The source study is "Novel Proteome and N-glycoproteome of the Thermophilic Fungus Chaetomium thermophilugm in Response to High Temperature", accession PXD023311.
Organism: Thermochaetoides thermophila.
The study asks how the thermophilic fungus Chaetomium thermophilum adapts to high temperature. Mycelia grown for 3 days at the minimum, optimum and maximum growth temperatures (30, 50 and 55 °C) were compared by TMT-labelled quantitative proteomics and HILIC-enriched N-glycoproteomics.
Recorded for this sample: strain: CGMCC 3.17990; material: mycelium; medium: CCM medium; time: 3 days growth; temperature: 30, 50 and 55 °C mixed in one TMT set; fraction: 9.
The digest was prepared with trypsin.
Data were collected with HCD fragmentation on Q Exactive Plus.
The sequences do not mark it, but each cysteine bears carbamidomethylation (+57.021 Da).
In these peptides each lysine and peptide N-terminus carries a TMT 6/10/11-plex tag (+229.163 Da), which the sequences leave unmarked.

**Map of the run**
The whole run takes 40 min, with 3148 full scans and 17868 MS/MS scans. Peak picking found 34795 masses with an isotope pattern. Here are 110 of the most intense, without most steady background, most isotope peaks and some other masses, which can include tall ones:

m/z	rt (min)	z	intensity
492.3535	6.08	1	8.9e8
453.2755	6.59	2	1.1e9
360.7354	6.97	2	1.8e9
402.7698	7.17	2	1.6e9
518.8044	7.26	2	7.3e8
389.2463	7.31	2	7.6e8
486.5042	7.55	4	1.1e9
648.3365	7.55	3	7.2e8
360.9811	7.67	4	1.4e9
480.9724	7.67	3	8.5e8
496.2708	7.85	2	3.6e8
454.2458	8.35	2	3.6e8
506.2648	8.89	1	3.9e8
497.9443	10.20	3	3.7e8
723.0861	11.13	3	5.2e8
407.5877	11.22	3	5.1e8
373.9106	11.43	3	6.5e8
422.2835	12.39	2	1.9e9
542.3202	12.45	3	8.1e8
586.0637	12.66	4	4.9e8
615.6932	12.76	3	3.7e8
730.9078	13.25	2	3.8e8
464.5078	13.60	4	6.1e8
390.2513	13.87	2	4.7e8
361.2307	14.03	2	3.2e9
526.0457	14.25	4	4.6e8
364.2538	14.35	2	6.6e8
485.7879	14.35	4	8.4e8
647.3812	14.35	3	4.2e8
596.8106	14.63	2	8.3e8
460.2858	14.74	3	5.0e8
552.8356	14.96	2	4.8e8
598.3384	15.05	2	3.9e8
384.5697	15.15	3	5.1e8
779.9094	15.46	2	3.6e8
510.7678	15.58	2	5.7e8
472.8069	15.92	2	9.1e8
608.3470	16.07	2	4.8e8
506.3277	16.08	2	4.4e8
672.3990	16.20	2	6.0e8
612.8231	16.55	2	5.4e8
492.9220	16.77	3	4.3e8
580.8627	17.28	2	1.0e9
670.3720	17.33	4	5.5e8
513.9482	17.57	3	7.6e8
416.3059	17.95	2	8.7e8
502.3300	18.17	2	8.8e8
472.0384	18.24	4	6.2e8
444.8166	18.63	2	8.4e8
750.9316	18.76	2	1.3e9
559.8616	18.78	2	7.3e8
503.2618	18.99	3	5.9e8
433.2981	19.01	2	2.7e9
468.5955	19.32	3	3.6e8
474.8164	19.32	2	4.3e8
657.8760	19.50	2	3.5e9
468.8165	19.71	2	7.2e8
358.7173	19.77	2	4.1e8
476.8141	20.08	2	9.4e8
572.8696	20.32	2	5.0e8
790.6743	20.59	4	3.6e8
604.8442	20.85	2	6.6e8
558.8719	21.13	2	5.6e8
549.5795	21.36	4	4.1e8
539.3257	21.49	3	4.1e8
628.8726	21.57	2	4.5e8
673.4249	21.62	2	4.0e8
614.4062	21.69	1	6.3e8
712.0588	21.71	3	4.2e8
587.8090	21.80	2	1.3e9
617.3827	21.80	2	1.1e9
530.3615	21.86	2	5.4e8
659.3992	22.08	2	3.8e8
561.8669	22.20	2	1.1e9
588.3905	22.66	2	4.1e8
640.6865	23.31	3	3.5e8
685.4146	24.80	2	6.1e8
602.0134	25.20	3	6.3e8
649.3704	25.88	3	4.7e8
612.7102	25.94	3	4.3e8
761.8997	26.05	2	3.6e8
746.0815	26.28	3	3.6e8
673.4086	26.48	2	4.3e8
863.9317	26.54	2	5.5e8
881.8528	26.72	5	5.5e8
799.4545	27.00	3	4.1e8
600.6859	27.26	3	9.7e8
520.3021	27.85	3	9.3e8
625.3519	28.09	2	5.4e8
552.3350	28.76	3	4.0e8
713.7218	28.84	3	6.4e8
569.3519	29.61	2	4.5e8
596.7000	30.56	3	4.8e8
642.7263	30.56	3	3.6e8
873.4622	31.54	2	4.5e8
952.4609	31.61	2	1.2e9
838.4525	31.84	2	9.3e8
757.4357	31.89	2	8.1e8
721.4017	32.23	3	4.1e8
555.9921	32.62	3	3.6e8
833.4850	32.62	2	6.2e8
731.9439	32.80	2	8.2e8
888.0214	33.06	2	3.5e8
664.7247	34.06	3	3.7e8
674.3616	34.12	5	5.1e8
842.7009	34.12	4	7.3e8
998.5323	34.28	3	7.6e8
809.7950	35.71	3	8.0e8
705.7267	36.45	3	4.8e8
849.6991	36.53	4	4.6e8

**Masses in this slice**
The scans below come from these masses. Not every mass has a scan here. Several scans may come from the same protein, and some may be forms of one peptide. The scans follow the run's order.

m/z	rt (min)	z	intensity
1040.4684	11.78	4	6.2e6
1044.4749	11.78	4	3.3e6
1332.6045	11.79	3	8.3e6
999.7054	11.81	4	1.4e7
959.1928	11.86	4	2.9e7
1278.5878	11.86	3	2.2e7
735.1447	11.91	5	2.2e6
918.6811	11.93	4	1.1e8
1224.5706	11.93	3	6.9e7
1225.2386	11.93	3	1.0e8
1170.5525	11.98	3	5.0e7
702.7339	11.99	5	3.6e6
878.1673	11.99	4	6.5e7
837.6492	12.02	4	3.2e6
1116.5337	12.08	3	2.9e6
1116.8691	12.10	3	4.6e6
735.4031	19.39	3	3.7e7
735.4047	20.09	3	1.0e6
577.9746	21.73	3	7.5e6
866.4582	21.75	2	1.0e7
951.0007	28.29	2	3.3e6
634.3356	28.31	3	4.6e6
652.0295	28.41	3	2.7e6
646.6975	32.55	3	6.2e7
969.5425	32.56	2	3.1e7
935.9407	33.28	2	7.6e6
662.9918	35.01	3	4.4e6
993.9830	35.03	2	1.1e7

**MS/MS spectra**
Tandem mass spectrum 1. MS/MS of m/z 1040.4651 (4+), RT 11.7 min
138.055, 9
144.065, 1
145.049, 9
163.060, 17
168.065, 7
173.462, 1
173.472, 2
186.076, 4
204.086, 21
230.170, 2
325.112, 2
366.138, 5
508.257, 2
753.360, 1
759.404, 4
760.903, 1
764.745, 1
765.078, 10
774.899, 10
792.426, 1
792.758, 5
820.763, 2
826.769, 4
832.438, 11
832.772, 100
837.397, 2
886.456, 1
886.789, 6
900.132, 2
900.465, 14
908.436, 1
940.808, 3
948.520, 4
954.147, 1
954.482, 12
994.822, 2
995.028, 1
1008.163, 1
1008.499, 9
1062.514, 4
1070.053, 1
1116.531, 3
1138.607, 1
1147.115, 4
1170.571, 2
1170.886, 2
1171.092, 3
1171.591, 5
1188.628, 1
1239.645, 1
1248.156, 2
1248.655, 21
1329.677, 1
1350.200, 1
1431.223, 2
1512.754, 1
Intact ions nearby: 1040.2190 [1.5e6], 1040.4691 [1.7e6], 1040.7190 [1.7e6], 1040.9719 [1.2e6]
Matched peaks: 138.055 = oxonium HexNAc fragment | 144.065 = oxonium HexNAc fragment | 168.065 = oxonium HexNAc-2H2O | 186.076 = oxonium HexNAc-H2O | 204.086 = oxonium HexNAc | 230.170 = cleaved tag | 366.138 = oxonium HexHexNAc | 508.257 = b2 | 753.360 = b5 | 765.078 = Y0+++ | 774.899 = b10++ | 832.772 = Y1+++ | 900.465 = Y2+++ | 954.482 = Y3+++ | 1008.499 = Y4+++ | 1062.514 = Y5+++ | 1147.115 = Y0++ | 1248.655 = Y1++ | 1350.200 = Y2++ | 1431.223 = Y3++
Peptide: YDSSASSTYKPN(HexNAc2Hex9)GTK with an M+1 precursor (prob. 90%)

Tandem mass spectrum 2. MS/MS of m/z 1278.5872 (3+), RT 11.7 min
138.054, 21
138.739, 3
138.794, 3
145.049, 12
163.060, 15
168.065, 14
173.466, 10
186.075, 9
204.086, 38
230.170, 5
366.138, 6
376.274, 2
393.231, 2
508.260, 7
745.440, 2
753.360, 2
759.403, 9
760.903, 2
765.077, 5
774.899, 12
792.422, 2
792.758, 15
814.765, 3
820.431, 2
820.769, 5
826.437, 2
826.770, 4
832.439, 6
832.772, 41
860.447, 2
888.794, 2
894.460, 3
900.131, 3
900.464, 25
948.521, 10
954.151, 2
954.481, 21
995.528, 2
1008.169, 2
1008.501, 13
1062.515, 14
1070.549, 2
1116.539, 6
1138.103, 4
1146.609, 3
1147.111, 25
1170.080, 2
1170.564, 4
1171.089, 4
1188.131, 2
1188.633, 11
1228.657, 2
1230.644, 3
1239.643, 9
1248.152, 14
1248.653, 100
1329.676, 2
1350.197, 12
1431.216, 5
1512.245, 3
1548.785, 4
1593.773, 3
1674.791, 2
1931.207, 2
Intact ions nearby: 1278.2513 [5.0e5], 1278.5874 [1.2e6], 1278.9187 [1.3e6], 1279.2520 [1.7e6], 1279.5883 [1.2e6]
Matched peaks: 138.054 = oxonium HexNAc fragment | 168.065 = oxonium HexNAc-2H2O | 186.075 = oxonium HexNAc-H2O | 204.086 = oxonium HexNAc | 230.170 = cleaved tag | 366.138 = oxonium HexHexNAc | 376.274 = y1 | 393.231 = b1 | 508.260 = b2 | 745.440 = y5 | 753.360 = b5 | 765.077 = Y0+++ | 774.899 = b10++ | 832.772 = Y1+++ | 954.481 = Y3+++ | 1008.501 = Y4+++ | 1062.515 = Y5+++ | 1147.111 = Y0++ | 1248.653 = Y1++ | 1350.197 = Y2++ | 1431.216 = Y3++ | 1512.245 = Y4++ | 1548.785 = b10
Peptide: YDSSASSTYKPN(HexNAc2Hex7)GTK (prob. 90%)

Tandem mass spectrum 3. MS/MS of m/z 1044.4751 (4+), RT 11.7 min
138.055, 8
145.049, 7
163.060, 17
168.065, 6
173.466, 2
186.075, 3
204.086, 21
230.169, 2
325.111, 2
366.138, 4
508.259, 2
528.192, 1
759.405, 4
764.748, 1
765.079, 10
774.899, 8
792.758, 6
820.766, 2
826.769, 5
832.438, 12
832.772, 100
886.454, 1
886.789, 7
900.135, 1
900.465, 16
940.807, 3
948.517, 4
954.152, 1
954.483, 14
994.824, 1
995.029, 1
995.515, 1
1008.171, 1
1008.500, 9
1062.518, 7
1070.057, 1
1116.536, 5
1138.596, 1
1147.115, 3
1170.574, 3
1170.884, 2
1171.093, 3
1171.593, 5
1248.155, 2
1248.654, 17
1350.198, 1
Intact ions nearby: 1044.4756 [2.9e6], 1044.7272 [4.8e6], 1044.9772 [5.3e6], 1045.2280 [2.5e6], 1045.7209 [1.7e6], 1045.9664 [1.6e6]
Matched peaks: none
Peptide: not identified

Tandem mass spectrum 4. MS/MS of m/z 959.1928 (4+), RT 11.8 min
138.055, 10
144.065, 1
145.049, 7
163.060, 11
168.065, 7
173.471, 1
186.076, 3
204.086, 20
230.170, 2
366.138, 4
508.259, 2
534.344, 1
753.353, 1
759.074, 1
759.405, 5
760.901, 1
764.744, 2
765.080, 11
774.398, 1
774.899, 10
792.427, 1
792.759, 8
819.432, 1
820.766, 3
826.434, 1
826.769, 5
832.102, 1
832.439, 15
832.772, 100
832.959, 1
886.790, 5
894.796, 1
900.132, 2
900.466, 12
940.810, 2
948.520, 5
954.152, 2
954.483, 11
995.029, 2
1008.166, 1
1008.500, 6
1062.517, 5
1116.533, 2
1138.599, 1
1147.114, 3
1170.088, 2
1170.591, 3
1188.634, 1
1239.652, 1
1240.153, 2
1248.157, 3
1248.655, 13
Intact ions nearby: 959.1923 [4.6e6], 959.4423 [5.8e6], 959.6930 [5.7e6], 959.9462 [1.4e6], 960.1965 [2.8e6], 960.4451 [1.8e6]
Matched peaks: 138.055 = oxonium HexNAc fragment | 144.065 = oxonium HexNAc fragment | 168.065 = oxonium HexNAc-2H2O | 186.076 = oxonium HexNAc-H2O | 204.086 = oxonium HexNAc | 230.170 = cleaved tag | 366.138 = oxonium HexHexNAc | 508.259 = b2 | 534.344 = y3 | 753.353 = b5 | 765.080 = Y0+++ | 774.899 = b10++ | 832.772 = Y1+++ | 900.466 = Y2+++ | 954.483 = Y3+++ | 1008.500 = Y4+++ | 1062.517 = Y5+++ | 1147.114 = Y0++ | 1248.655 = Y1++
Peptide: YDSSASSTYKPN(HexNAc2Hex7)GTK (prob. 90%)

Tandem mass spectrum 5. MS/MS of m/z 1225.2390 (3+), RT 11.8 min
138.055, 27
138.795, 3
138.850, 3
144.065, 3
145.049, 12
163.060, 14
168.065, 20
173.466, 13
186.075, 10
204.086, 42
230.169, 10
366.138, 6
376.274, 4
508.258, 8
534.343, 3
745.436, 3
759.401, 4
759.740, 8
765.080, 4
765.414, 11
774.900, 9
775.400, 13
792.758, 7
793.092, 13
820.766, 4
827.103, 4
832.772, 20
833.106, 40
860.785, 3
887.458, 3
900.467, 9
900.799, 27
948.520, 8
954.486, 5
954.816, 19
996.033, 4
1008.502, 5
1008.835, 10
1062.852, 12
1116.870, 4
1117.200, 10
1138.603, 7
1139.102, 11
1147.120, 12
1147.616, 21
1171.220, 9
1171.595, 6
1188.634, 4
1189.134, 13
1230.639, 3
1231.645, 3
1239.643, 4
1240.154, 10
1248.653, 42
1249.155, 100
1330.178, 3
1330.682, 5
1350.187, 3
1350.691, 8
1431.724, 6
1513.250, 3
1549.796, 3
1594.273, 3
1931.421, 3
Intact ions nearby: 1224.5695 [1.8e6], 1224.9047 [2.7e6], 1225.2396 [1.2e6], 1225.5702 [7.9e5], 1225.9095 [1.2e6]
Matched peaks: 138.055 = oxonium HexNAc fragment | 144.065 = oxonium HexNAc fragment | 168.065 = oxonium HexNAc-2H2O | 186.075 = oxonium HexNAc-H2O | 204.086 = oxonium HexNAc | 230.169 = cleaved tag | 366.138 = oxonium HexHexNAc | 376.274 = y1 | 508.258 = b2 | 534.343 = y3 | 745.436 = y5 | 765.080 = Y0+++ | 765.414 = Y0+++ isotope | 774.900 = b10++ | 775.400 = b10++ isotope | 832.772 = Y1+++ | 833.106 = Y1+++ isotope | 900.467 = Y2+++ | 900.799 = Y2+++ isotope | 954.486 = Y3+++ | 954.816 = Y3+++ isotope | 1008.502 = Y4+++ | 1008.835 = Y4+++ isotope | 1147.120 = Y0++ | 1147.616 = Y0++ isotope | 1248.653 = Y1++ | 1249.155 = Y1++ isotope | 1350.187 = Y2++ | 1350.691 = Y2++ isotope
Peptide: YDSSASSTYKPN(HexNAc2Hex6)GTK with an M+2 precursor (prob. 90%)

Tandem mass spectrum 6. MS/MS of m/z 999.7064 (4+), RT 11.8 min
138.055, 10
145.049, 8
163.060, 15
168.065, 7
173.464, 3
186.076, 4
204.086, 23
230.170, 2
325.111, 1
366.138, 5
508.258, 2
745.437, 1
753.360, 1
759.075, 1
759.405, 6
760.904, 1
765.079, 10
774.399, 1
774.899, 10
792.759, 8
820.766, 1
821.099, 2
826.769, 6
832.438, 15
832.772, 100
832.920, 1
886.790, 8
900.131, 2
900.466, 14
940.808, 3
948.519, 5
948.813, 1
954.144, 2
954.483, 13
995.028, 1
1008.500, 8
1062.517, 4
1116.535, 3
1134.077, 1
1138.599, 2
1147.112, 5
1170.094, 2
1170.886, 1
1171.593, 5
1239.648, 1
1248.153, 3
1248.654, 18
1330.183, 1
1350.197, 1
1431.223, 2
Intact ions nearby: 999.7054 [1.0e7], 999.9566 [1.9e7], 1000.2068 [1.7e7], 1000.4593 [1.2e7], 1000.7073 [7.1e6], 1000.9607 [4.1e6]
Matched peaks: 138.055 = oxonium HexNAc fragment | 168.065 = oxonium HexNAc-2H2O | 186.076 = oxonium HexNAc-H2O | 204.086 = oxonium HexNAc | 230.170 = cleaved tag | 366.138 = oxonium HexHexNAc | 508.258 = b2 | 745.437 = y5 | 753.360 = b5 | 765.079 = Y0+++ | 774.899 = b10++ | 832.772 = Y1+++ | 900.466 = Y2+++ | 954.483 = Y3+++ | 1008.500 = Y4+++ | 1062.517 = Y5+++ | 1147.112 = Y0++ | 1248.654 = Y1++ | 1350.197 = Y2++ | 1431.223 = Y3++
Peptide: YDSSASSTYKPN(HexNAc2Hex8)GTK (prob. 90%)

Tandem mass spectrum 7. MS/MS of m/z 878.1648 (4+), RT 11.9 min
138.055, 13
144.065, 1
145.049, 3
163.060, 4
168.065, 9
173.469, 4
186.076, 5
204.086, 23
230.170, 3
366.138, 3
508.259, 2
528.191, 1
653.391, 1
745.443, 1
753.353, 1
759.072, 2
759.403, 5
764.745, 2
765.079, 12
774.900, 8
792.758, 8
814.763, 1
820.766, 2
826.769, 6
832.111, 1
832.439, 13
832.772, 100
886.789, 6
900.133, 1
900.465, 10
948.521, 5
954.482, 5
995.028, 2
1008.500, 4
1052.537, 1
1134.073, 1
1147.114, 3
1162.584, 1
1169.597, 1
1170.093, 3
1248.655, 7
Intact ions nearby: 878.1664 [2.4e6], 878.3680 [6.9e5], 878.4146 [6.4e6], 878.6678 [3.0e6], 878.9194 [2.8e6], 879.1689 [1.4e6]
Matched peaks: 138.055 = oxonium HexNAc fragment | 144.065 = oxonium HexNAc fragment | 168.065 = oxonium HexNAc-2H2O | 186.076 = oxonium HexNAc-H2O | 204.086 = oxonium HexNAc | 230.170 = cleaved tag | 366.138 = oxonium HexHexNAc | 508.259 = b2 | 528.191 = oxonium Hex2HexNAc | 745.443 = y5 | 753.353 = b5 | 765.079 = Y0+++ | 774.900 = b10++ | 832.772 = Y1+++ | 900.465 = Y2+++ | 954.482 = Y3+++ | 1008.500 = Y4+++ | 1147.114 = Y0++ | 1248.655 = Y1++
Peptide: YDSSASSTYKPN(HexNAc2Hex5)GTK (prob. 90%)

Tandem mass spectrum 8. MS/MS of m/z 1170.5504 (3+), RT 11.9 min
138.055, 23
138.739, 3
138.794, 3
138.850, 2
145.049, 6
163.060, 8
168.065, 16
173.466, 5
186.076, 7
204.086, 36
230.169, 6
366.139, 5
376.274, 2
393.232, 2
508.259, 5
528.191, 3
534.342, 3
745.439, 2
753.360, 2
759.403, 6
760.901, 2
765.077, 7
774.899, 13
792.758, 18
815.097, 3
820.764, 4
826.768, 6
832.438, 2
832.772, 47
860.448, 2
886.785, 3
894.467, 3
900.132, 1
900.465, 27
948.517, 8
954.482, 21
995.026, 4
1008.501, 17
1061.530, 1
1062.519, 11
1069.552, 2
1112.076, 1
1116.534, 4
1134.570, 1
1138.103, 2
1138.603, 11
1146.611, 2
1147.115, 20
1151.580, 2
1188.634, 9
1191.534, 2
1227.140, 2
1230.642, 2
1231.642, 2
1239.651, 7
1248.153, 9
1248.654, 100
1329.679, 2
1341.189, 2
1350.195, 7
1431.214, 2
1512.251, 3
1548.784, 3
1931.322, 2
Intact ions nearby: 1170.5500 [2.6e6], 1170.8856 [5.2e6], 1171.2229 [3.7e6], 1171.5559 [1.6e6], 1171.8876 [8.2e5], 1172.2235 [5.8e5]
Matched peaks: 138.055 = oxonium HexNAc fragment | 168.065 = oxonium HexNAc-2H2O | 186.076 = oxonium HexNAc-H2O | 204.086 = oxonium HexNAc | 230.169 = cleaved tag | 366.139 = oxonium HexHexNAc | 376.274 = y1 | 393.232 = b1 | 508.259 = b2 | 528.191 = oxonium Hex2HexNAc | 534.342 = y3 | 745.439 = y5 | 753.360 = b5 | 765.077 = Y0+++ | 774.899 = b10++ | 832.772 = Y1+++ | 900.465 = Y2+++ | 954.482 = Y3+++ | 1008.501 = Y4+++ | 1062.519 = Y5+++ | 1147.115 = Y0++ | 1191.534 = b9 | 1248.654 = Y1++ | 1350.195 = Y2++ | 1431.214 = Y3++ | 1512.251 = Y4++ | 1548.784 = b10
Peptide: YDSSASSTYKPN(HexNAc2Hex5)GTK (prob. 90%)

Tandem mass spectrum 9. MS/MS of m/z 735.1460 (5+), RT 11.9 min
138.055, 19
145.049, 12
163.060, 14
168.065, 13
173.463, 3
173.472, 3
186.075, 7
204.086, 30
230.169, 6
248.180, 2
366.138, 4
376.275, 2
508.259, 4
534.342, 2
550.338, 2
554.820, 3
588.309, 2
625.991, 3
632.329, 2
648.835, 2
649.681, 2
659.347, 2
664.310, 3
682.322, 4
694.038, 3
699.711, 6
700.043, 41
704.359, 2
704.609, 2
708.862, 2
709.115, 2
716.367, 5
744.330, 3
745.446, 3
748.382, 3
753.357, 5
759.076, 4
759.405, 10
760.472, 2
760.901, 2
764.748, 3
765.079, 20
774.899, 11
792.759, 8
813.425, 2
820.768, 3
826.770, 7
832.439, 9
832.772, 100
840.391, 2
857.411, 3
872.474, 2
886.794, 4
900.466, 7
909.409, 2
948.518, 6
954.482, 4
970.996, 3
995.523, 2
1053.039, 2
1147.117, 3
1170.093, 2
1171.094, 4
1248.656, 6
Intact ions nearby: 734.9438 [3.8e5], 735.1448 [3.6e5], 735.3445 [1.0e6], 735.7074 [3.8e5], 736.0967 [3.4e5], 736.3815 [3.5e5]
Matched peaks: 138.055 = oxonium HexNAc fragment | 168.065 = oxonium HexNAc-2H2O | 186.075 = oxonium HexNAc-H2O | 204.086 = oxonium HexNAc | 230.169 = cleaved tag | 366.138 = oxonium HexHexNAc | 376.275 = y1 | 508.259 = b2 | 534.342 = y3 | 664.310 = b4-H2O | 682.322 = b4 | 753.357 = b5 | 765.079 = Y0+++ | 774.899 = b10++ | 832.772 = Y1+++ | 840.391 = b6 | 900.466 = Y2+++ | 909.409 = b7-H2O | 954.482 = Y3+++ | 1147.117 = Y0++ | 1248.656 = Y1++
Peptide: YDSSASSTYKPN(HexNAc2Hex6)GTK (prob. 90%)

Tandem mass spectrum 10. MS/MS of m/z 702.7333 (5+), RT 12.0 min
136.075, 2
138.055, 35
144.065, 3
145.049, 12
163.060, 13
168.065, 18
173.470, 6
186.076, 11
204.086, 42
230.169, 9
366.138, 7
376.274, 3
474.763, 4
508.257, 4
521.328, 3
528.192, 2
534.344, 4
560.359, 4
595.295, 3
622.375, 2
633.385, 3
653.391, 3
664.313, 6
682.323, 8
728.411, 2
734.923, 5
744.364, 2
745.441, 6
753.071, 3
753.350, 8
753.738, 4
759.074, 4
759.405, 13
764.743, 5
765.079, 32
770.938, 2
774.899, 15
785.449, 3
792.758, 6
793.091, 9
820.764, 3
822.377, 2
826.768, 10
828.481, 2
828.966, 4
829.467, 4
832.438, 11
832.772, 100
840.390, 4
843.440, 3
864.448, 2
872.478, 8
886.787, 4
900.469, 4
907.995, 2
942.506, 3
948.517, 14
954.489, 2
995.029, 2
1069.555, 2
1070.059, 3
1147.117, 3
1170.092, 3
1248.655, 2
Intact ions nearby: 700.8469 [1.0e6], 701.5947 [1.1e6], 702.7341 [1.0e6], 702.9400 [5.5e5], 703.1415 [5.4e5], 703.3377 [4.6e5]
Matched peaks: 136.075 = imm Y | 138.055 = oxonium HexNAc fragment | 144.065 = oxonium HexNAc fragment | 168.065 = oxonium HexNAc-2H2O | 186.076 = oxonium HexNAc-H2O | 204.086 = oxonium HexNAc | 230.169 = cleaved tag | 366.138 = oxonium HexHexNAc | 376.274 = y1 | 508.257 = b2 | 521.328 = internal-YK | 528.192 = oxonium Hex2HexNAc | 534.344 = y3 | 595.295 = b3 | 622.375 = internal-TYK | 633.385 = y7++ | 664.313 = b4-H2O | 682.323 = b4 | 728.411 = y5-NH3 | 745.441 = y5 | 753.350 = b5 | 765.079 = Y0+++ | 770.938 = y10++ | 774.899 = b10++ | 822.377 = b6-H2O | 832.772 = Y1+++ | 840.390 = b6 | 900.469 = Y2+++ | 954.489 = Y3+++ | 1147.117 = Y0++ | 1248.655 = Y1++
Peptide: YDSSASSTYKPN(HexNAc2Hex5)GTK (prob. 90%)

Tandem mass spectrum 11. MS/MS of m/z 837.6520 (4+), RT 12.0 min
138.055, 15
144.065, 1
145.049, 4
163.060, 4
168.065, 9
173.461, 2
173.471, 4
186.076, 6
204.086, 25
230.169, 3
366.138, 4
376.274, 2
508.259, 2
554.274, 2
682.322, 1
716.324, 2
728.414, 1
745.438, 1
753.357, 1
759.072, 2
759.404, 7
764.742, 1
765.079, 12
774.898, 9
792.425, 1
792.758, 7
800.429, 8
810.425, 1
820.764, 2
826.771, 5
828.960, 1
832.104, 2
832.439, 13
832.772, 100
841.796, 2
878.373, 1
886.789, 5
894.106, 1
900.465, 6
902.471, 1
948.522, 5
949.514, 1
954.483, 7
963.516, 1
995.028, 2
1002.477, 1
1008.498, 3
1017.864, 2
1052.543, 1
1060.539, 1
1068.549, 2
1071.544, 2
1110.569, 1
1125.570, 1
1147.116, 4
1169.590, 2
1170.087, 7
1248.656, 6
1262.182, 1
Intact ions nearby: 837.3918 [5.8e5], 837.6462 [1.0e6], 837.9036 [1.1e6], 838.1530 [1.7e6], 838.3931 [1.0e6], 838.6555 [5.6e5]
Matched peaks: 138.055 = oxonium HexNAc fragment | 144.065 = oxonium HexNAc fragment | 168.065 = oxonium HexNAc-2H2O | 186.076 = oxonium HexNAc-H2O | 204.086 = oxonium HexNAc | 230.169 = cleaved tag | 366.138 = oxonium HexHexNAc | 376.274 = y1 | 508.259 = b2 | 682.322 = b4 | 728.414 = y5-NH3 | 745.438 = y5 | 753.357 = b5 | 765.079 = Y0+++ | 774.898 = b10++ | 832.772 = Y1+++ | 900.465 = Y2+++ | 954.483 = Y3+++ | 1008.498 = Y4+++ | 1147.116 = Y0++ | 1248.656 = Y1++
Peptide: YDSSASSTYKPN(HexNAc2Hex4)GTK (prob. 90%)

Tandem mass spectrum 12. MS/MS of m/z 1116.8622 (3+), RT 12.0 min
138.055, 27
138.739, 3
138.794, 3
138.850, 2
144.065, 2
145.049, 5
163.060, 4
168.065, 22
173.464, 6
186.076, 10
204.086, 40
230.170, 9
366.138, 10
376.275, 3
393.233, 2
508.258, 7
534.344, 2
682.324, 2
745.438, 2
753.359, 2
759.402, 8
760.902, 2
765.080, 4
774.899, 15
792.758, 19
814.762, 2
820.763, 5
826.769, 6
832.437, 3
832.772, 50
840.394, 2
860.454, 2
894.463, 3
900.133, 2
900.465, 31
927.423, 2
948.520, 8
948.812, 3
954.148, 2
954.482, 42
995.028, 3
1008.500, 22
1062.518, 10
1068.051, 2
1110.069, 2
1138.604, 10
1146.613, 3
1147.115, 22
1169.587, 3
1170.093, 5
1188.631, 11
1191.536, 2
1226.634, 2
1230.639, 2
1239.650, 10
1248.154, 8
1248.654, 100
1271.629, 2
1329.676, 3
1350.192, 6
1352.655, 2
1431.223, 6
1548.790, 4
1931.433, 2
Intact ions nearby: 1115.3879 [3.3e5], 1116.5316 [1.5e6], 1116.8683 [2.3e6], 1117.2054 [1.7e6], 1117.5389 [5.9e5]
Matched peaks: 138.055 = oxonium HexNAc fragment | 144.065 = oxonium HexNAc fragment | 168.065 = oxonium HexNAc-2H2O | 186.076 = oxonium HexNAc-H2O | 204.086 = oxonium HexNAc | 230.170 = cleaved tag | 366.138 = oxonium HexHexNAc | 376.275 = y1 | 393.233 = b1 | 508.258 = b2 | 534.344 = y3 | 682.324 = b4 | 745.438 = y5 | 753.359 = b5 | 765.080 = Y0+++ | 774.899 = b10++ | 832.772 = Y1+++ | 840.394 = b6 | 900.465 = Y2+++ | 927.423 = b7 | 954.482 = Y3+++ | 1008.500 = Y4+++ | 1062.518 = Y5+++ | 1147.115 = Y0++ | 1191.536 = b9 | 1248.654 = Y1++ | 1350.192 = Y2++ | 1431.223 = Y3++ | 1548.790 = b10
Peptide: YDSSASSTYKPNGTK with an N-glycan of about 1054 Da, composition not settled, taking the precursor as the M+1 isotope peak (prob. 90%)

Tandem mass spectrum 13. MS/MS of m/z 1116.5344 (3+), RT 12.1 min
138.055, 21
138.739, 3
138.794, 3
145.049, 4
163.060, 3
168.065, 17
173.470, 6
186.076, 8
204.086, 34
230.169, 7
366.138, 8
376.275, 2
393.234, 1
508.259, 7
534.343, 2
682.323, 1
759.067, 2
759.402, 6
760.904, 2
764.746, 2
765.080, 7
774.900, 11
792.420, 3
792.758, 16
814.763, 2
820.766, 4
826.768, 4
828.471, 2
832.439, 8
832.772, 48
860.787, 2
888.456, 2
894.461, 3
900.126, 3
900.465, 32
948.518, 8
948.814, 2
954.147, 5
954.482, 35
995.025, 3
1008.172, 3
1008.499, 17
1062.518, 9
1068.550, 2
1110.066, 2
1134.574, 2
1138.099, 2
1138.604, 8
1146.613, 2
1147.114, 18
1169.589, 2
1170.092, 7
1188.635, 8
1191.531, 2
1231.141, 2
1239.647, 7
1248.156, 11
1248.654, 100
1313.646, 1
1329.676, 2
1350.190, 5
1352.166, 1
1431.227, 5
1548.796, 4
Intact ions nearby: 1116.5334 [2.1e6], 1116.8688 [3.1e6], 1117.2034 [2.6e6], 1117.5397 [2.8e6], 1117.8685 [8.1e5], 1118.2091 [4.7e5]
Matched peaks: 138.055 = oxonium HexNAc fragment | 168.065 = oxonium HexNAc-2H2O | 186.076 = oxonium HexNAc-H2O | 204.086 = oxonium HexNAc | 230.169 = cleaved tag | 366.138 = oxonium HexHexNAc | 376.275 = y1 | 393.234 = b1 | 508.259 = b2 | 534.343 = y3 | 682.323 = b4 | 765.080 = Y0+++ | 774.900 = b10++ | 832.772 = Y1+++ | 900.465 = Y2+++ | 954.482 = Y3+++ | 1008.499 = Y4+++ | 1062.518 = Y5+++ | 1147.114 = Y0++ | 1191.531 = b9 | 1248.654 = Y1++ | 1350.190 = Y2++ | 1431.227 = Y3++ | 1548.796 = b10
Peptide: YDSSASSTYKPN(HexNAc2Hex4)GTK (prob. 90%)

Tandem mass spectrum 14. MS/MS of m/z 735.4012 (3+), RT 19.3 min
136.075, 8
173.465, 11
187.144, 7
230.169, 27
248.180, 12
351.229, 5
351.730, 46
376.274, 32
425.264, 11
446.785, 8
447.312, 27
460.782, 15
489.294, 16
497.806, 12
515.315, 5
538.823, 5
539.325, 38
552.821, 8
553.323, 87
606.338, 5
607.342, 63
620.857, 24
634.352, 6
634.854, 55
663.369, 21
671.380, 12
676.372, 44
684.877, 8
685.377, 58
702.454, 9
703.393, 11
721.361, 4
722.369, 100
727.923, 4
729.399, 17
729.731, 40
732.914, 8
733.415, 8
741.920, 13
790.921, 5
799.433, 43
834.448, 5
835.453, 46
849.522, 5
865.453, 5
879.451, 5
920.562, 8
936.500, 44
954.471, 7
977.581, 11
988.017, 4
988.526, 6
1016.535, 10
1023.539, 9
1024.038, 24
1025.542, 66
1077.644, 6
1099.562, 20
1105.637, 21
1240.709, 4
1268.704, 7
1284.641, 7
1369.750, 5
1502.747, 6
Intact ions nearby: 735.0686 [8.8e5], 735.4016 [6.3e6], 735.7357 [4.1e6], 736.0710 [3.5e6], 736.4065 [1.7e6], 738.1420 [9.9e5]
Matched peaks: 136.075 = imm Y | 230.169 = cleaved tag | 351.730 = b2++ | 376.274 = y1 | 425.264 = b3++ | 447.312 = y2 | 460.782 = b4++ | 489.294 = b5++ | 553.323 = b6++ | 607.342 = y3 | 634.854 = b7++ | 676.372 = b8-H2O++ | 685.377 = b8++ | 702.454 = b2 | 722.369 = y4 | 729.399 = precursor-H2O+++ | 729.731 = precursor-NH3+++ | 732.914 = b9-H2O++ | 733.415 = b9-H2O++ isotope | 741.920 = b9++ | 790.921 = b10-NH3++ | 799.433 = b10++ | 835.453 = y5 | 849.522 = b3 | 879.451 = b11++ | 920.562 = b4 | 936.500 = y6 | 977.581 = b5 | 1077.644 = a6 | 1099.562 = y7 | 1105.637 = b6 | 1240.709 = a7 | 1268.704 = b7 | 1284.641 = y9 | 1369.750 = b8 | 1502.747 = y11
Peptide: KN(deam)FAGQYTIDCAK (prob. 99%)

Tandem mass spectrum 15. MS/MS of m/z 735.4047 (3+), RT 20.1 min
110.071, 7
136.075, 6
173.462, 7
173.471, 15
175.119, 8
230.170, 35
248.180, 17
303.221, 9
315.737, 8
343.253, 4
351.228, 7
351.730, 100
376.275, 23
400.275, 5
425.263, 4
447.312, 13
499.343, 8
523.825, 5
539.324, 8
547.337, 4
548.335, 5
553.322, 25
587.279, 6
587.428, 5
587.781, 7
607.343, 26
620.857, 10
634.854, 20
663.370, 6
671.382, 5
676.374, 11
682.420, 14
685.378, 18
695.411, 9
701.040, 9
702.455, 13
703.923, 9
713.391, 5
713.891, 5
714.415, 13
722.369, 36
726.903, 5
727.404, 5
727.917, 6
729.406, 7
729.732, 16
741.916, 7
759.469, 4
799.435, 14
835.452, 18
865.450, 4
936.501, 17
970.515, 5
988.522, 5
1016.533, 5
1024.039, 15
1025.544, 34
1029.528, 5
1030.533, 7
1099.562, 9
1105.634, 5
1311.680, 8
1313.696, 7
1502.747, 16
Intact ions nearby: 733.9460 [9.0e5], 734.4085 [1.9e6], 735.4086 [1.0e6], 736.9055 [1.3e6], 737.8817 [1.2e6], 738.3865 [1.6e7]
Same precursor as scan 14. The peaks in common include scan 14's y1, y2, y3, y4, y5, y6, y7 and y11.
Matched peaks: 136.075 = imm Y | 230.170 = cleaved tag | 351.730 = b2++ | 376.275 = y1 | 425.263 = b3++ | 447.312 = y2 | 553.322 = b6++ | 587.428 = b1 | 607.343 = y3 | 634.854 = b7++ | 676.374 = b8-H2O++ | 685.378 = b8++ | 702.455 = b2 | 722.369 = y4 | 729.406 = precursor-H2O+++ | 729.732 = precursor-NH3+++ | 741.916 = b9++ | 799.435 = b10++ | 835.452 = y5 | 936.501 = y6 | 1099.562 = y7 | 1105.634 = b6 | 1502.747 = y11
Peptide: KN(deam)FAGQYTIDCAK (prob. 99%)

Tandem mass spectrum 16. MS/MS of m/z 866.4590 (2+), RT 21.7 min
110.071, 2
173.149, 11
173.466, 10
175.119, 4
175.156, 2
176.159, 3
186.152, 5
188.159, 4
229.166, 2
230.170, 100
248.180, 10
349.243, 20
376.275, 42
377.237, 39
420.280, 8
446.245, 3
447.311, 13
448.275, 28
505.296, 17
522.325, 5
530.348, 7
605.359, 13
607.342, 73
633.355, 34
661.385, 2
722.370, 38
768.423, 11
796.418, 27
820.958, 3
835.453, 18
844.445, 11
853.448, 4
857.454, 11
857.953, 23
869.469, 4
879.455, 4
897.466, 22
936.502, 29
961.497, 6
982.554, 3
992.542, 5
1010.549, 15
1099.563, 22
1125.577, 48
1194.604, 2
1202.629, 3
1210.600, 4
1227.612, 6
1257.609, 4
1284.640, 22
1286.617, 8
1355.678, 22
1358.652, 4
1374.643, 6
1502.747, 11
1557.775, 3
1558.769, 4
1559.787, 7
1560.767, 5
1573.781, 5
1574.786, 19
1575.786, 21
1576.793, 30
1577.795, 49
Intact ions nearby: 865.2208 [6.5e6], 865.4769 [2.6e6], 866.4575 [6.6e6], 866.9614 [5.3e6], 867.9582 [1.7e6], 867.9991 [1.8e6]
Relative to scan 14, the neutral mass is about 472.28 Da lighter. Recurring here: scan 14's y1, y2, y3, y4, y5, y6, y7 and y9. Shifted by that mass: scan 14's b3 to 377.237 (b1 here), b4 to 448.275 (b2 here), b5 to 505.296 (b3 here), b6 to 633.355 (b4 here), b7 to 796.418 (b5 here).
Matched peaks: 230.170 = cleaved tag | 349.243 = a1 | 376.275 = y1 | 377.237 = b1 | 420.280 = a2 | 447.311 = y2 | 448.275 = b2 | 505.296 = b3 | 605.359 = a4 | 607.342 = y3 | 633.355 = b4 | 722.370 = y4 | 768.423 = a5 | 796.418 = b5 | 835.453 = y5 | 857.454 = precursor-H2O++ | 857.953 = precursor-NH3++ | 869.469 = a6 | 879.455 = b6-H2O | 897.466 = b6 | 936.502 = y6 | 982.554 = a7 | 992.542 = b7-H2O | 1010.549 = b7 | 1099.563 = y7 | 1125.577 = b8 | 1210.600 = y8-NH3 | 1227.612 = y8 | 1284.640 = y9 | 1355.678 = y10
Peptide: FAGQYTIDCAK (prob. 99%)

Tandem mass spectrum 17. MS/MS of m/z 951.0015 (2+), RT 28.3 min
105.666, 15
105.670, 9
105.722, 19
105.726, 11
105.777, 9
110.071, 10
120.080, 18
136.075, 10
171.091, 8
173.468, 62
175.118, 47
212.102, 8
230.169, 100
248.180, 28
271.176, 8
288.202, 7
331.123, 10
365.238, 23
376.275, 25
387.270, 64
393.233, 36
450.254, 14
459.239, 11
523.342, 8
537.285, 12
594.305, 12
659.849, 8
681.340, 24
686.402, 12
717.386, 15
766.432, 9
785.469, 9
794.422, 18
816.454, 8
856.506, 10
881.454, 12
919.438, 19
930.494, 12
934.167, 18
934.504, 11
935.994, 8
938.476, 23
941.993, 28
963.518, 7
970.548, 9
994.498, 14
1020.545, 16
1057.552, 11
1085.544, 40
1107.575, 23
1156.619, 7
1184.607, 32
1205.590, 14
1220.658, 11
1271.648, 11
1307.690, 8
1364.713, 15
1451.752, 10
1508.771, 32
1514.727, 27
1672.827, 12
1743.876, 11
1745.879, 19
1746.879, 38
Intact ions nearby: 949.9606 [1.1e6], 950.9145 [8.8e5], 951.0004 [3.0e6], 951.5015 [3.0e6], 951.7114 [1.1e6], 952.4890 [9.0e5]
Matched peaks: 120.080 = imm F | 136.075 = imm Y | 175.118 = y1 | 230.169 = cleaved tag | 271.176 = y2-NH3 | 288.202 = y2 | 331.123 = internal-SQD | 365.238 = a1 | 387.270 = y3 | 393.233 = b1 | 450.254 = b2 | 537.285 = b3 | 594.305 = b4 | 681.340 = b5 | 717.386 = y6 | 766.432 = a6 | 794.422 = b6 | 816.454 = y7 | 881.454 = b7 | 938.476 = b8 | 941.993 = precursor-H2O++ | 963.518 = y8 | 1020.545 = y9 | 1057.552 = a9 | 1085.544 = b9 | 1107.575 = y10 | 1156.619 = a10 | 1184.607 = b10 | 1220.658 = y11 | 1271.648 = b11 | 1307.690 = y12 | 1364.713 = y13 | 1451.752 = y14 | 1508.771 = y15 | 1514.727 = b13
Peptide: YGSGSLSGFVSQDVLR (prob. 99%)

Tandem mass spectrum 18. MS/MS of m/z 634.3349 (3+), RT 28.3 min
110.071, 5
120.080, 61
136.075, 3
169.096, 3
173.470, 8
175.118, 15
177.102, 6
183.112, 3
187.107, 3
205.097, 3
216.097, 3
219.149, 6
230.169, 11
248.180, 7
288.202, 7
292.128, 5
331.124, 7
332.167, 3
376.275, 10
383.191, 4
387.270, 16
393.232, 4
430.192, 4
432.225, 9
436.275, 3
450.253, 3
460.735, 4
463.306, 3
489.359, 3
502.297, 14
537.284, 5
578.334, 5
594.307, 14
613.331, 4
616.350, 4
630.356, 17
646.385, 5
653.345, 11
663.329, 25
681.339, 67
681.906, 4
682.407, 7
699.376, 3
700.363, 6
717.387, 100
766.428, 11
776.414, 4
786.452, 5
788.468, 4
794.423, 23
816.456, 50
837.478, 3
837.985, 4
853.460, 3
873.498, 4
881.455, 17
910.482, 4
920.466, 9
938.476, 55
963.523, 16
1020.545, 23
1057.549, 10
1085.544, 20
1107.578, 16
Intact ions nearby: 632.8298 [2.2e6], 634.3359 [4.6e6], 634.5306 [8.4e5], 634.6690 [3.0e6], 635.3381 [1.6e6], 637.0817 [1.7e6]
Same neutral mass as scan 17, at another charge and at about the same time. Shared peaks include that scan's y1, y2, y3, y6, y7, y8, y9 and y10.
Matched peaks: 120.080 = imm F | 136.075 = imm Y | 169.096 = internal-VS-H2O | 175.118 = y1 | 177.102 = internal-GF-CO | 187.107 = internal-VS | 205.097 = internal-GF | 216.097 = internal-SQ | 230.169 = cleaved tag | 288.202 = y2 | 292.128 = internal-SGF | 331.124 = internal-SQD | 387.270 = y3 | 393.232 = b1 | 430.192 = internal-VSQD | 450.253 = b2 | 502.297 = y4 | 537.284 = b3 | 594.307 = b4 | 613.331 = y5-NH3 | 630.356 = y5 | 653.345 = a5 | 663.329 = b5-H2O | 681.339 = b5 | 699.376 = y6-H2O | 700.363 = y6-NH3 | 717.387 = y6 | 766.428 = a6 | 776.414 = b6-H2O | 794.423 = b6 | 816.456 = y7 | 853.460 = a7 | 881.455 = b7 | 910.482 = a8 | 920.466 = b8-H2O | 938.476 = b8 | 963.523 = y8 | 1020.545 = y9 | 1057.549 = a9 | 1085.544 = b9 | 1107.578 = y10
Peptide: YGSGSLSGFVSQDVLR (prob. 99%)

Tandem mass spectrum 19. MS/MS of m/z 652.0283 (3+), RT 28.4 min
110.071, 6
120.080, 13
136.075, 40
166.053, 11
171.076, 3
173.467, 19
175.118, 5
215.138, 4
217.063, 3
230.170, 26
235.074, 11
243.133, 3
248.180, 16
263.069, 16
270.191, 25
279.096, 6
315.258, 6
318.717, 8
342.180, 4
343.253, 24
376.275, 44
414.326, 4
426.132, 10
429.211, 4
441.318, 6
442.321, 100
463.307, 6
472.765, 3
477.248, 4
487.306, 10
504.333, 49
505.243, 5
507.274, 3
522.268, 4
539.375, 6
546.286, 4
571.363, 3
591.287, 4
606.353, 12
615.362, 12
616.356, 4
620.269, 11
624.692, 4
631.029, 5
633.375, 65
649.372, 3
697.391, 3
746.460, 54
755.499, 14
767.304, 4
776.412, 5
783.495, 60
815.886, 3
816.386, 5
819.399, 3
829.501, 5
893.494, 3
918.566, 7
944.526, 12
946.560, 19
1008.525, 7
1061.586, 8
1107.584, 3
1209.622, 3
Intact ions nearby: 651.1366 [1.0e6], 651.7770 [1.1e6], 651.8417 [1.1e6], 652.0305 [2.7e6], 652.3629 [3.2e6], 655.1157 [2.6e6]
Matched peaks: 120.080 = imm F | 136.075 = imm Y | 215.138 = internal-IE-CO | 230.170 = cleaved tag | 235.074 = internal-N(deam)M(ox)-CO | 243.133 = internal-IE | 263.069 = internal-N(deam)M(ox) | 279.096 = internal-YN(deam) | 315.258 = a1 | 342.180 = internal-PPF | 343.253 = b1 | 376.275 = y1 | 414.326 = a2 | 426.132 = internal-YN(deam)M(ox) | 442.321 = b2 | 487.306 = y2-NH3 | 504.333 = y2 | 505.243 = internal-PPFY | 539.375 = b3 | 615.362 = y3-H2O | 620.269 = internal-PPFYN(deam) | 633.375 = y3 | 746.460 = y4 | 755.499 = a5 | 767.304 = internal-PPFYN(deam)M(ox) | 783.495 = b5 | 829.501 = y5-CH4SO | 893.494 = y5 | 918.566 = a6 | 944.526 = y6-CH4SO | 946.560 = b6 | 1008.525 = y6 | 1061.586 = b7 | 1107.584 = y7-CH4SO
Peptide: IVPPFYN(deam)M(ox)IEQK (prob. 99%)

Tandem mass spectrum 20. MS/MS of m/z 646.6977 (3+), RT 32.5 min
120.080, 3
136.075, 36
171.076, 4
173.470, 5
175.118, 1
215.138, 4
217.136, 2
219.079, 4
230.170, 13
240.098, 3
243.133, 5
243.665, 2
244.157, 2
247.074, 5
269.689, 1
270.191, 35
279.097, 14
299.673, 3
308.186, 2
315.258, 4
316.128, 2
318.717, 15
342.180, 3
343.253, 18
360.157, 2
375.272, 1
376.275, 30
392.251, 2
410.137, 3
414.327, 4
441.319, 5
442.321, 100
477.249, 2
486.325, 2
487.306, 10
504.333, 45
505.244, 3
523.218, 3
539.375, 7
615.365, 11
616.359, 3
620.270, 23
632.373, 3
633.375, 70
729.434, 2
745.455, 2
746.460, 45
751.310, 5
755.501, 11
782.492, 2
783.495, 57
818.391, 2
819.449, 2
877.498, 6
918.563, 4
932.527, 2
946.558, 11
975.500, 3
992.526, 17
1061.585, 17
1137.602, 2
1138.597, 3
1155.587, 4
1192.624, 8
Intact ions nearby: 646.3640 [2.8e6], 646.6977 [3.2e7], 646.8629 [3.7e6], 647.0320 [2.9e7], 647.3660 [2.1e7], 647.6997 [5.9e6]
Relative to scan 19, the neutral mass is about 15.99 Da lighter. Recurring here: that scan's b3, b5, b6, b7, y1, y2, y3 and y4. Moved by the same mass: that scan's y5 to 877.498, y6 to 992.526.
Matched peaks: 120.080 = imm F | 136.075 = imm Y | 215.138 = internal-IE-CO | 219.079 = internal-N(deam)M-CO | 230.170 = cleaved tag | 243.133 = internal-IE | 244.157 = y2-NH3++ | 247.074 = internal-N(deam)M | 279.097 = internal-YN(deam) | 308.186 = y3-H2O++ | 315.258 = a1 | 342.180 = internal-PPF | 343.253 = b1 | 360.157 = internal-N(deam)MI | 376.275 = y1 | 410.137 = internal-YN(deam)M | 414.327 = a2 | 442.321 = b2 | 486.325 = y2-H2O | 487.306 = y2-NH3 | 504.333 = y2 | 505.244 = internal-PPFY | 523.218 = internal-PFYN(deam) | 539.375 = b3 | 615.365 = y3-H2O | 620.270 = internal-PPFYN(deam) | 633.375 = y3 | 729.434 = y4-NH3 | 746.460 = y4 | 751.310 = internal-PPFYN(deam)M | 755.501 = a5 | 783.495 = b5 | 877.498 = y5 | 918.563 = a6 | 946.558 = b6 | 975.500 = y6-NH3 | 992.526 = y6 | 1061.585 = b7 | 1155.587 = y7 | 1192.624 = b8
Peptide: IVPPFYN(deam)MIEQK (prob. 99%)

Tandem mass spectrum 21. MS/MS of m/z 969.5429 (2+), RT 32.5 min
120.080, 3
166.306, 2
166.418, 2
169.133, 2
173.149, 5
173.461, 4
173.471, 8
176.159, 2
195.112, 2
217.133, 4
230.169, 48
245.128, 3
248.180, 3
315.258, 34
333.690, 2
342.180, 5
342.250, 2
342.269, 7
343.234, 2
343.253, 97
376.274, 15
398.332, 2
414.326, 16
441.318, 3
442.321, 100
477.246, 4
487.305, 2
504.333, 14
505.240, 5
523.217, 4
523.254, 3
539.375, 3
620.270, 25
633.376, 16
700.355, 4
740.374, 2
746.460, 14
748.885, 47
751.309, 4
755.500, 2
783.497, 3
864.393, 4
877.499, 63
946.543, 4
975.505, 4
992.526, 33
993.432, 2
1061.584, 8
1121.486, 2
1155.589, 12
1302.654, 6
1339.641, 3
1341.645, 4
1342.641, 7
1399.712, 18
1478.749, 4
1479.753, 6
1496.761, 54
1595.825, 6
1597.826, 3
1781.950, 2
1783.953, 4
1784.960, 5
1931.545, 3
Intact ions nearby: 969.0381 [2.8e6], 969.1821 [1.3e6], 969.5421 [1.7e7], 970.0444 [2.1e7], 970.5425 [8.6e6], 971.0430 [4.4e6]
Same neutral mass as scan 20, in a different charge state and at about the same time. The peaks in common include scan 20's b7, y1, y2, y3, y4, y5, y6 and y7.
Matched peaks: 120.080 = imm F | 195.112 = internal-PP | 217.133 = internal-PF-CO | 230.169 = cleaved tag | 245.128 = internal-PF | 315.258 = a1 | 342.180 = internal-PPF | 343.253 = b1 | 376.274 = y1 | 414.326 = a2 | 442.321 = b2 | 487.305 = y2-NH3 | 504.333 = y2 | 505.240 = internal-PPFY | 523.217 = internal-PFYN(deam) | 539.375 = b3 | 620.270 = internal-PPFYN(deam) | 633.376 = y3 | 700.355 = y9++ | 740.374 = y10-NH3++ | 746.460 = y4 | 748.885 = y10++ | 751.309 = internal-PPFYN(deam)M | 755.500 = a5 | 783.497 = b5 | 877.499 = y5 | 975.505 = y6-NH3 | 992.526 = y6 | 1061.584 = b7 | 1155.589 = y7 | 1302.654 = y8 | 1399.712 = y9 | 1478.749 = y10-H2O | 1479.753 = y10-H2O isotope | 1496.761 = y10 | 1595.825 = y11
Peptide: IVPPFYN(deam)MIEQK (prob. 99%)

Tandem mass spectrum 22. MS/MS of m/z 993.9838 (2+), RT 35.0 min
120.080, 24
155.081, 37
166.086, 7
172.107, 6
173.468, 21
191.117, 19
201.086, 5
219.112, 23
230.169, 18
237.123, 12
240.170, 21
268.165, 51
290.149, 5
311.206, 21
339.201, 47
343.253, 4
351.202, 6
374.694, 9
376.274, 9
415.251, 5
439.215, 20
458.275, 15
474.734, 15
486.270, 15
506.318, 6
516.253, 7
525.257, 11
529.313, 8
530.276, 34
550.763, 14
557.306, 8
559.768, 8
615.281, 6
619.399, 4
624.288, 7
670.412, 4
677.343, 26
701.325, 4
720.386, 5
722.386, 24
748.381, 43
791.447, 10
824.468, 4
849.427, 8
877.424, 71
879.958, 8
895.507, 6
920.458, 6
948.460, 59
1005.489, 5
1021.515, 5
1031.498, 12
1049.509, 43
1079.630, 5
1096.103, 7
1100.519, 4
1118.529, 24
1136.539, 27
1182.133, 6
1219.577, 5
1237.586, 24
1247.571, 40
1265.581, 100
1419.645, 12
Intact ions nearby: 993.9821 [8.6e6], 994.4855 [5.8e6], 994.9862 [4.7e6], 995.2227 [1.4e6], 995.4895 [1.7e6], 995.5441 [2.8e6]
Matched peaks: 120.080 = imm F | 155.081 = internal-PG | 166.086 = y1 | 201.086 = internal-AE | 219.112 = y2-H2O | 230.169 = cleaved tag | 237.123 = y2 | 268.165 = internal-PGL | 290.149 = internal-AFA | 339.201 = internal-PGLA | 415.251 = b2 | 486.270 = internal-PGLAF | 530.276 = b3 | 557.306 = internal-PGLAFA | 677.343 = b4 | 720.386 = a5 | 722.386 = y7 | 748.381 = b5 | 849.427 = a6 | 877.424 = b6 | 920.458 = y9-H2O | 948.460 = b7 | 1021.515 = a8 | 1031.498 = b8-H2O | 1049.509 = b8 | 1118.529 = b9-H2O | 1136.539 = b9 | 1237.586 = a10 | 1247.571 = b10-H2O | 1265.581 = b10 | 1419.645 = b12
Peptide: GQDFAEATSEPGLAFAF (prob. 99%)

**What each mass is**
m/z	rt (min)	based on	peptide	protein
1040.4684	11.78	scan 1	YDSSASSTYKPN(HexNAc2Hex9)GTK with an M+1 precursor	Aspartic-type endopeptidase-like protein (G0S288)
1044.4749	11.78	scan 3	unknown	-
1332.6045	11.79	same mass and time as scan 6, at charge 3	YDSSASSTYKPN(HexNAc2Hex8)GTK	Aspartic-type endopeptidase-like protein (G0S288)
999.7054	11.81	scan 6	YDSSASSTYKPN(HexNAc2Hex8)GTK	Aspartic-type endopeptidase-like protein (G0S288)
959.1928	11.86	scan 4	YDSSASSTYKPN(HexNAc2Hex7)GTK	Aspartic-type endopeptidase-like protein (G0S288)
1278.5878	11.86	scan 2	YDSSASSTYKPN(HexNAc2Hex7)GTK	Aspartic-type endopeptidase-like protein (G0S288)
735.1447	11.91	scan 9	YDSSASSTYKPN(HexNAc2Hex6)GTK	Aspartic-type endopeptidase-like protein (G0S288)
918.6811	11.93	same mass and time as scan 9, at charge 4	YDSSASSTYKPN(HexNAc2Hex6)GTK	Aspartic-type endopeptidase-like protein (G0S288)
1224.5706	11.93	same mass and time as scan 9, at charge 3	YDSSASSTYKPN(HexNAc2Hex6)GTK	Aspartic-type endopeptidase-like protein (G0S288)
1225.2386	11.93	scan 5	YDSSASSTYKPN(HexNAc2Hex6)GTK with an M+2 precursor	Aspartic-type endopeptidase-like protein (G0S288)
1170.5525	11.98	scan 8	YDSSASSTYKPN(HexNAc2Hex5)GTK	Aspartic-type endopeptidase-like protein (G0S288)
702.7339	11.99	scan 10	YDSSASSTYKPN(HexNAc2Hex5)GTK	Aspartic-type endopeptidase-like protein (G0S288)
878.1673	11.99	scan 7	YDSSASSTYKPN(HexNAc2Hex5)GTK	Aspartic-type endopeptidase-like protein (G0S288)
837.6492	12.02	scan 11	YDSSASSTYKPN(HexNAc2Hex4)GTK	Aspartic-type endopeptidase-like protein (G0S288)
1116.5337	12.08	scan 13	YDSSASSTYKPN(HexNAc2Hex4)GTK	Aspartic-type endopeptidase-like protein (G0S288)
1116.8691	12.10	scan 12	YDSSASSTYKPNGTK, glycosylated (about 1054 Da of glycan, composition uncertain), taking the precursor as the M+1 isotope peak	Aspartic-type endopeptidase-like protein (G0S288)
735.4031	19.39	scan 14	KN(deam)FAGQYTIDCAK	Aspartic-type endopeptidase-like protein (G0S288)
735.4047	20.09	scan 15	KN(deam)FAGQYTIDCAK	Aspartic-type endopeptidase-like protein (G0S288)
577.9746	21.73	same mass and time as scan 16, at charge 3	FAGQYTIDCAK	Aspartic-type endopeptidase-like protein (G0S288)
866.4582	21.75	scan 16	FAGQYTIDCAK	Aspartic-type endopeptidase-like protein (G0S288)
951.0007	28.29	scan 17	YGSGSLSGFVSQDVLR	Aspartic-type endopeptidase-like protein (G0S288)
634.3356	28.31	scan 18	YGSGSLSGFVSQDVLR	Aspartic-type endopeptidase-like protein (G0S288)
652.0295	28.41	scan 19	IVPPFYN(deam)M(ox)IEQK	Aspartic-type endopeptidase-like protein (G0S288)
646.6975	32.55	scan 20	IVPPFYN(deam)MIEQK	Aspartic-type endopeptidase-like protein (G0S288)
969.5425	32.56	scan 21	IVPPFYN(deam)MIEQK	Aspartic-type endopeptidase-like protein (G0S288)
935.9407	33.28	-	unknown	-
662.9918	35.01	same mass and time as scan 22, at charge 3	GQDFAEATSEPGLAFAF	Aspartic-type endopeptidase-like protein (G0S288)
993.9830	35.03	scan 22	GQDFAEATSEPGLAFAF	Aspartic-type endopeptidase-like protein (G0S288)

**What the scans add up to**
- Scans 1, 2, 4, 5, 6, 7, 8, 9, 10, 11, 12, 13, 14, 15, 16, 17, 18, 19, 20, 21 and 22: 6 peptides of Aspartic-type endopeptidase-like protein (CTHT_0016370, G0S288, Chaetomium thermophilum). These scans cover residues 128-142, 147-162, 170-186, 205-216 and 309-321 of its 396 residues.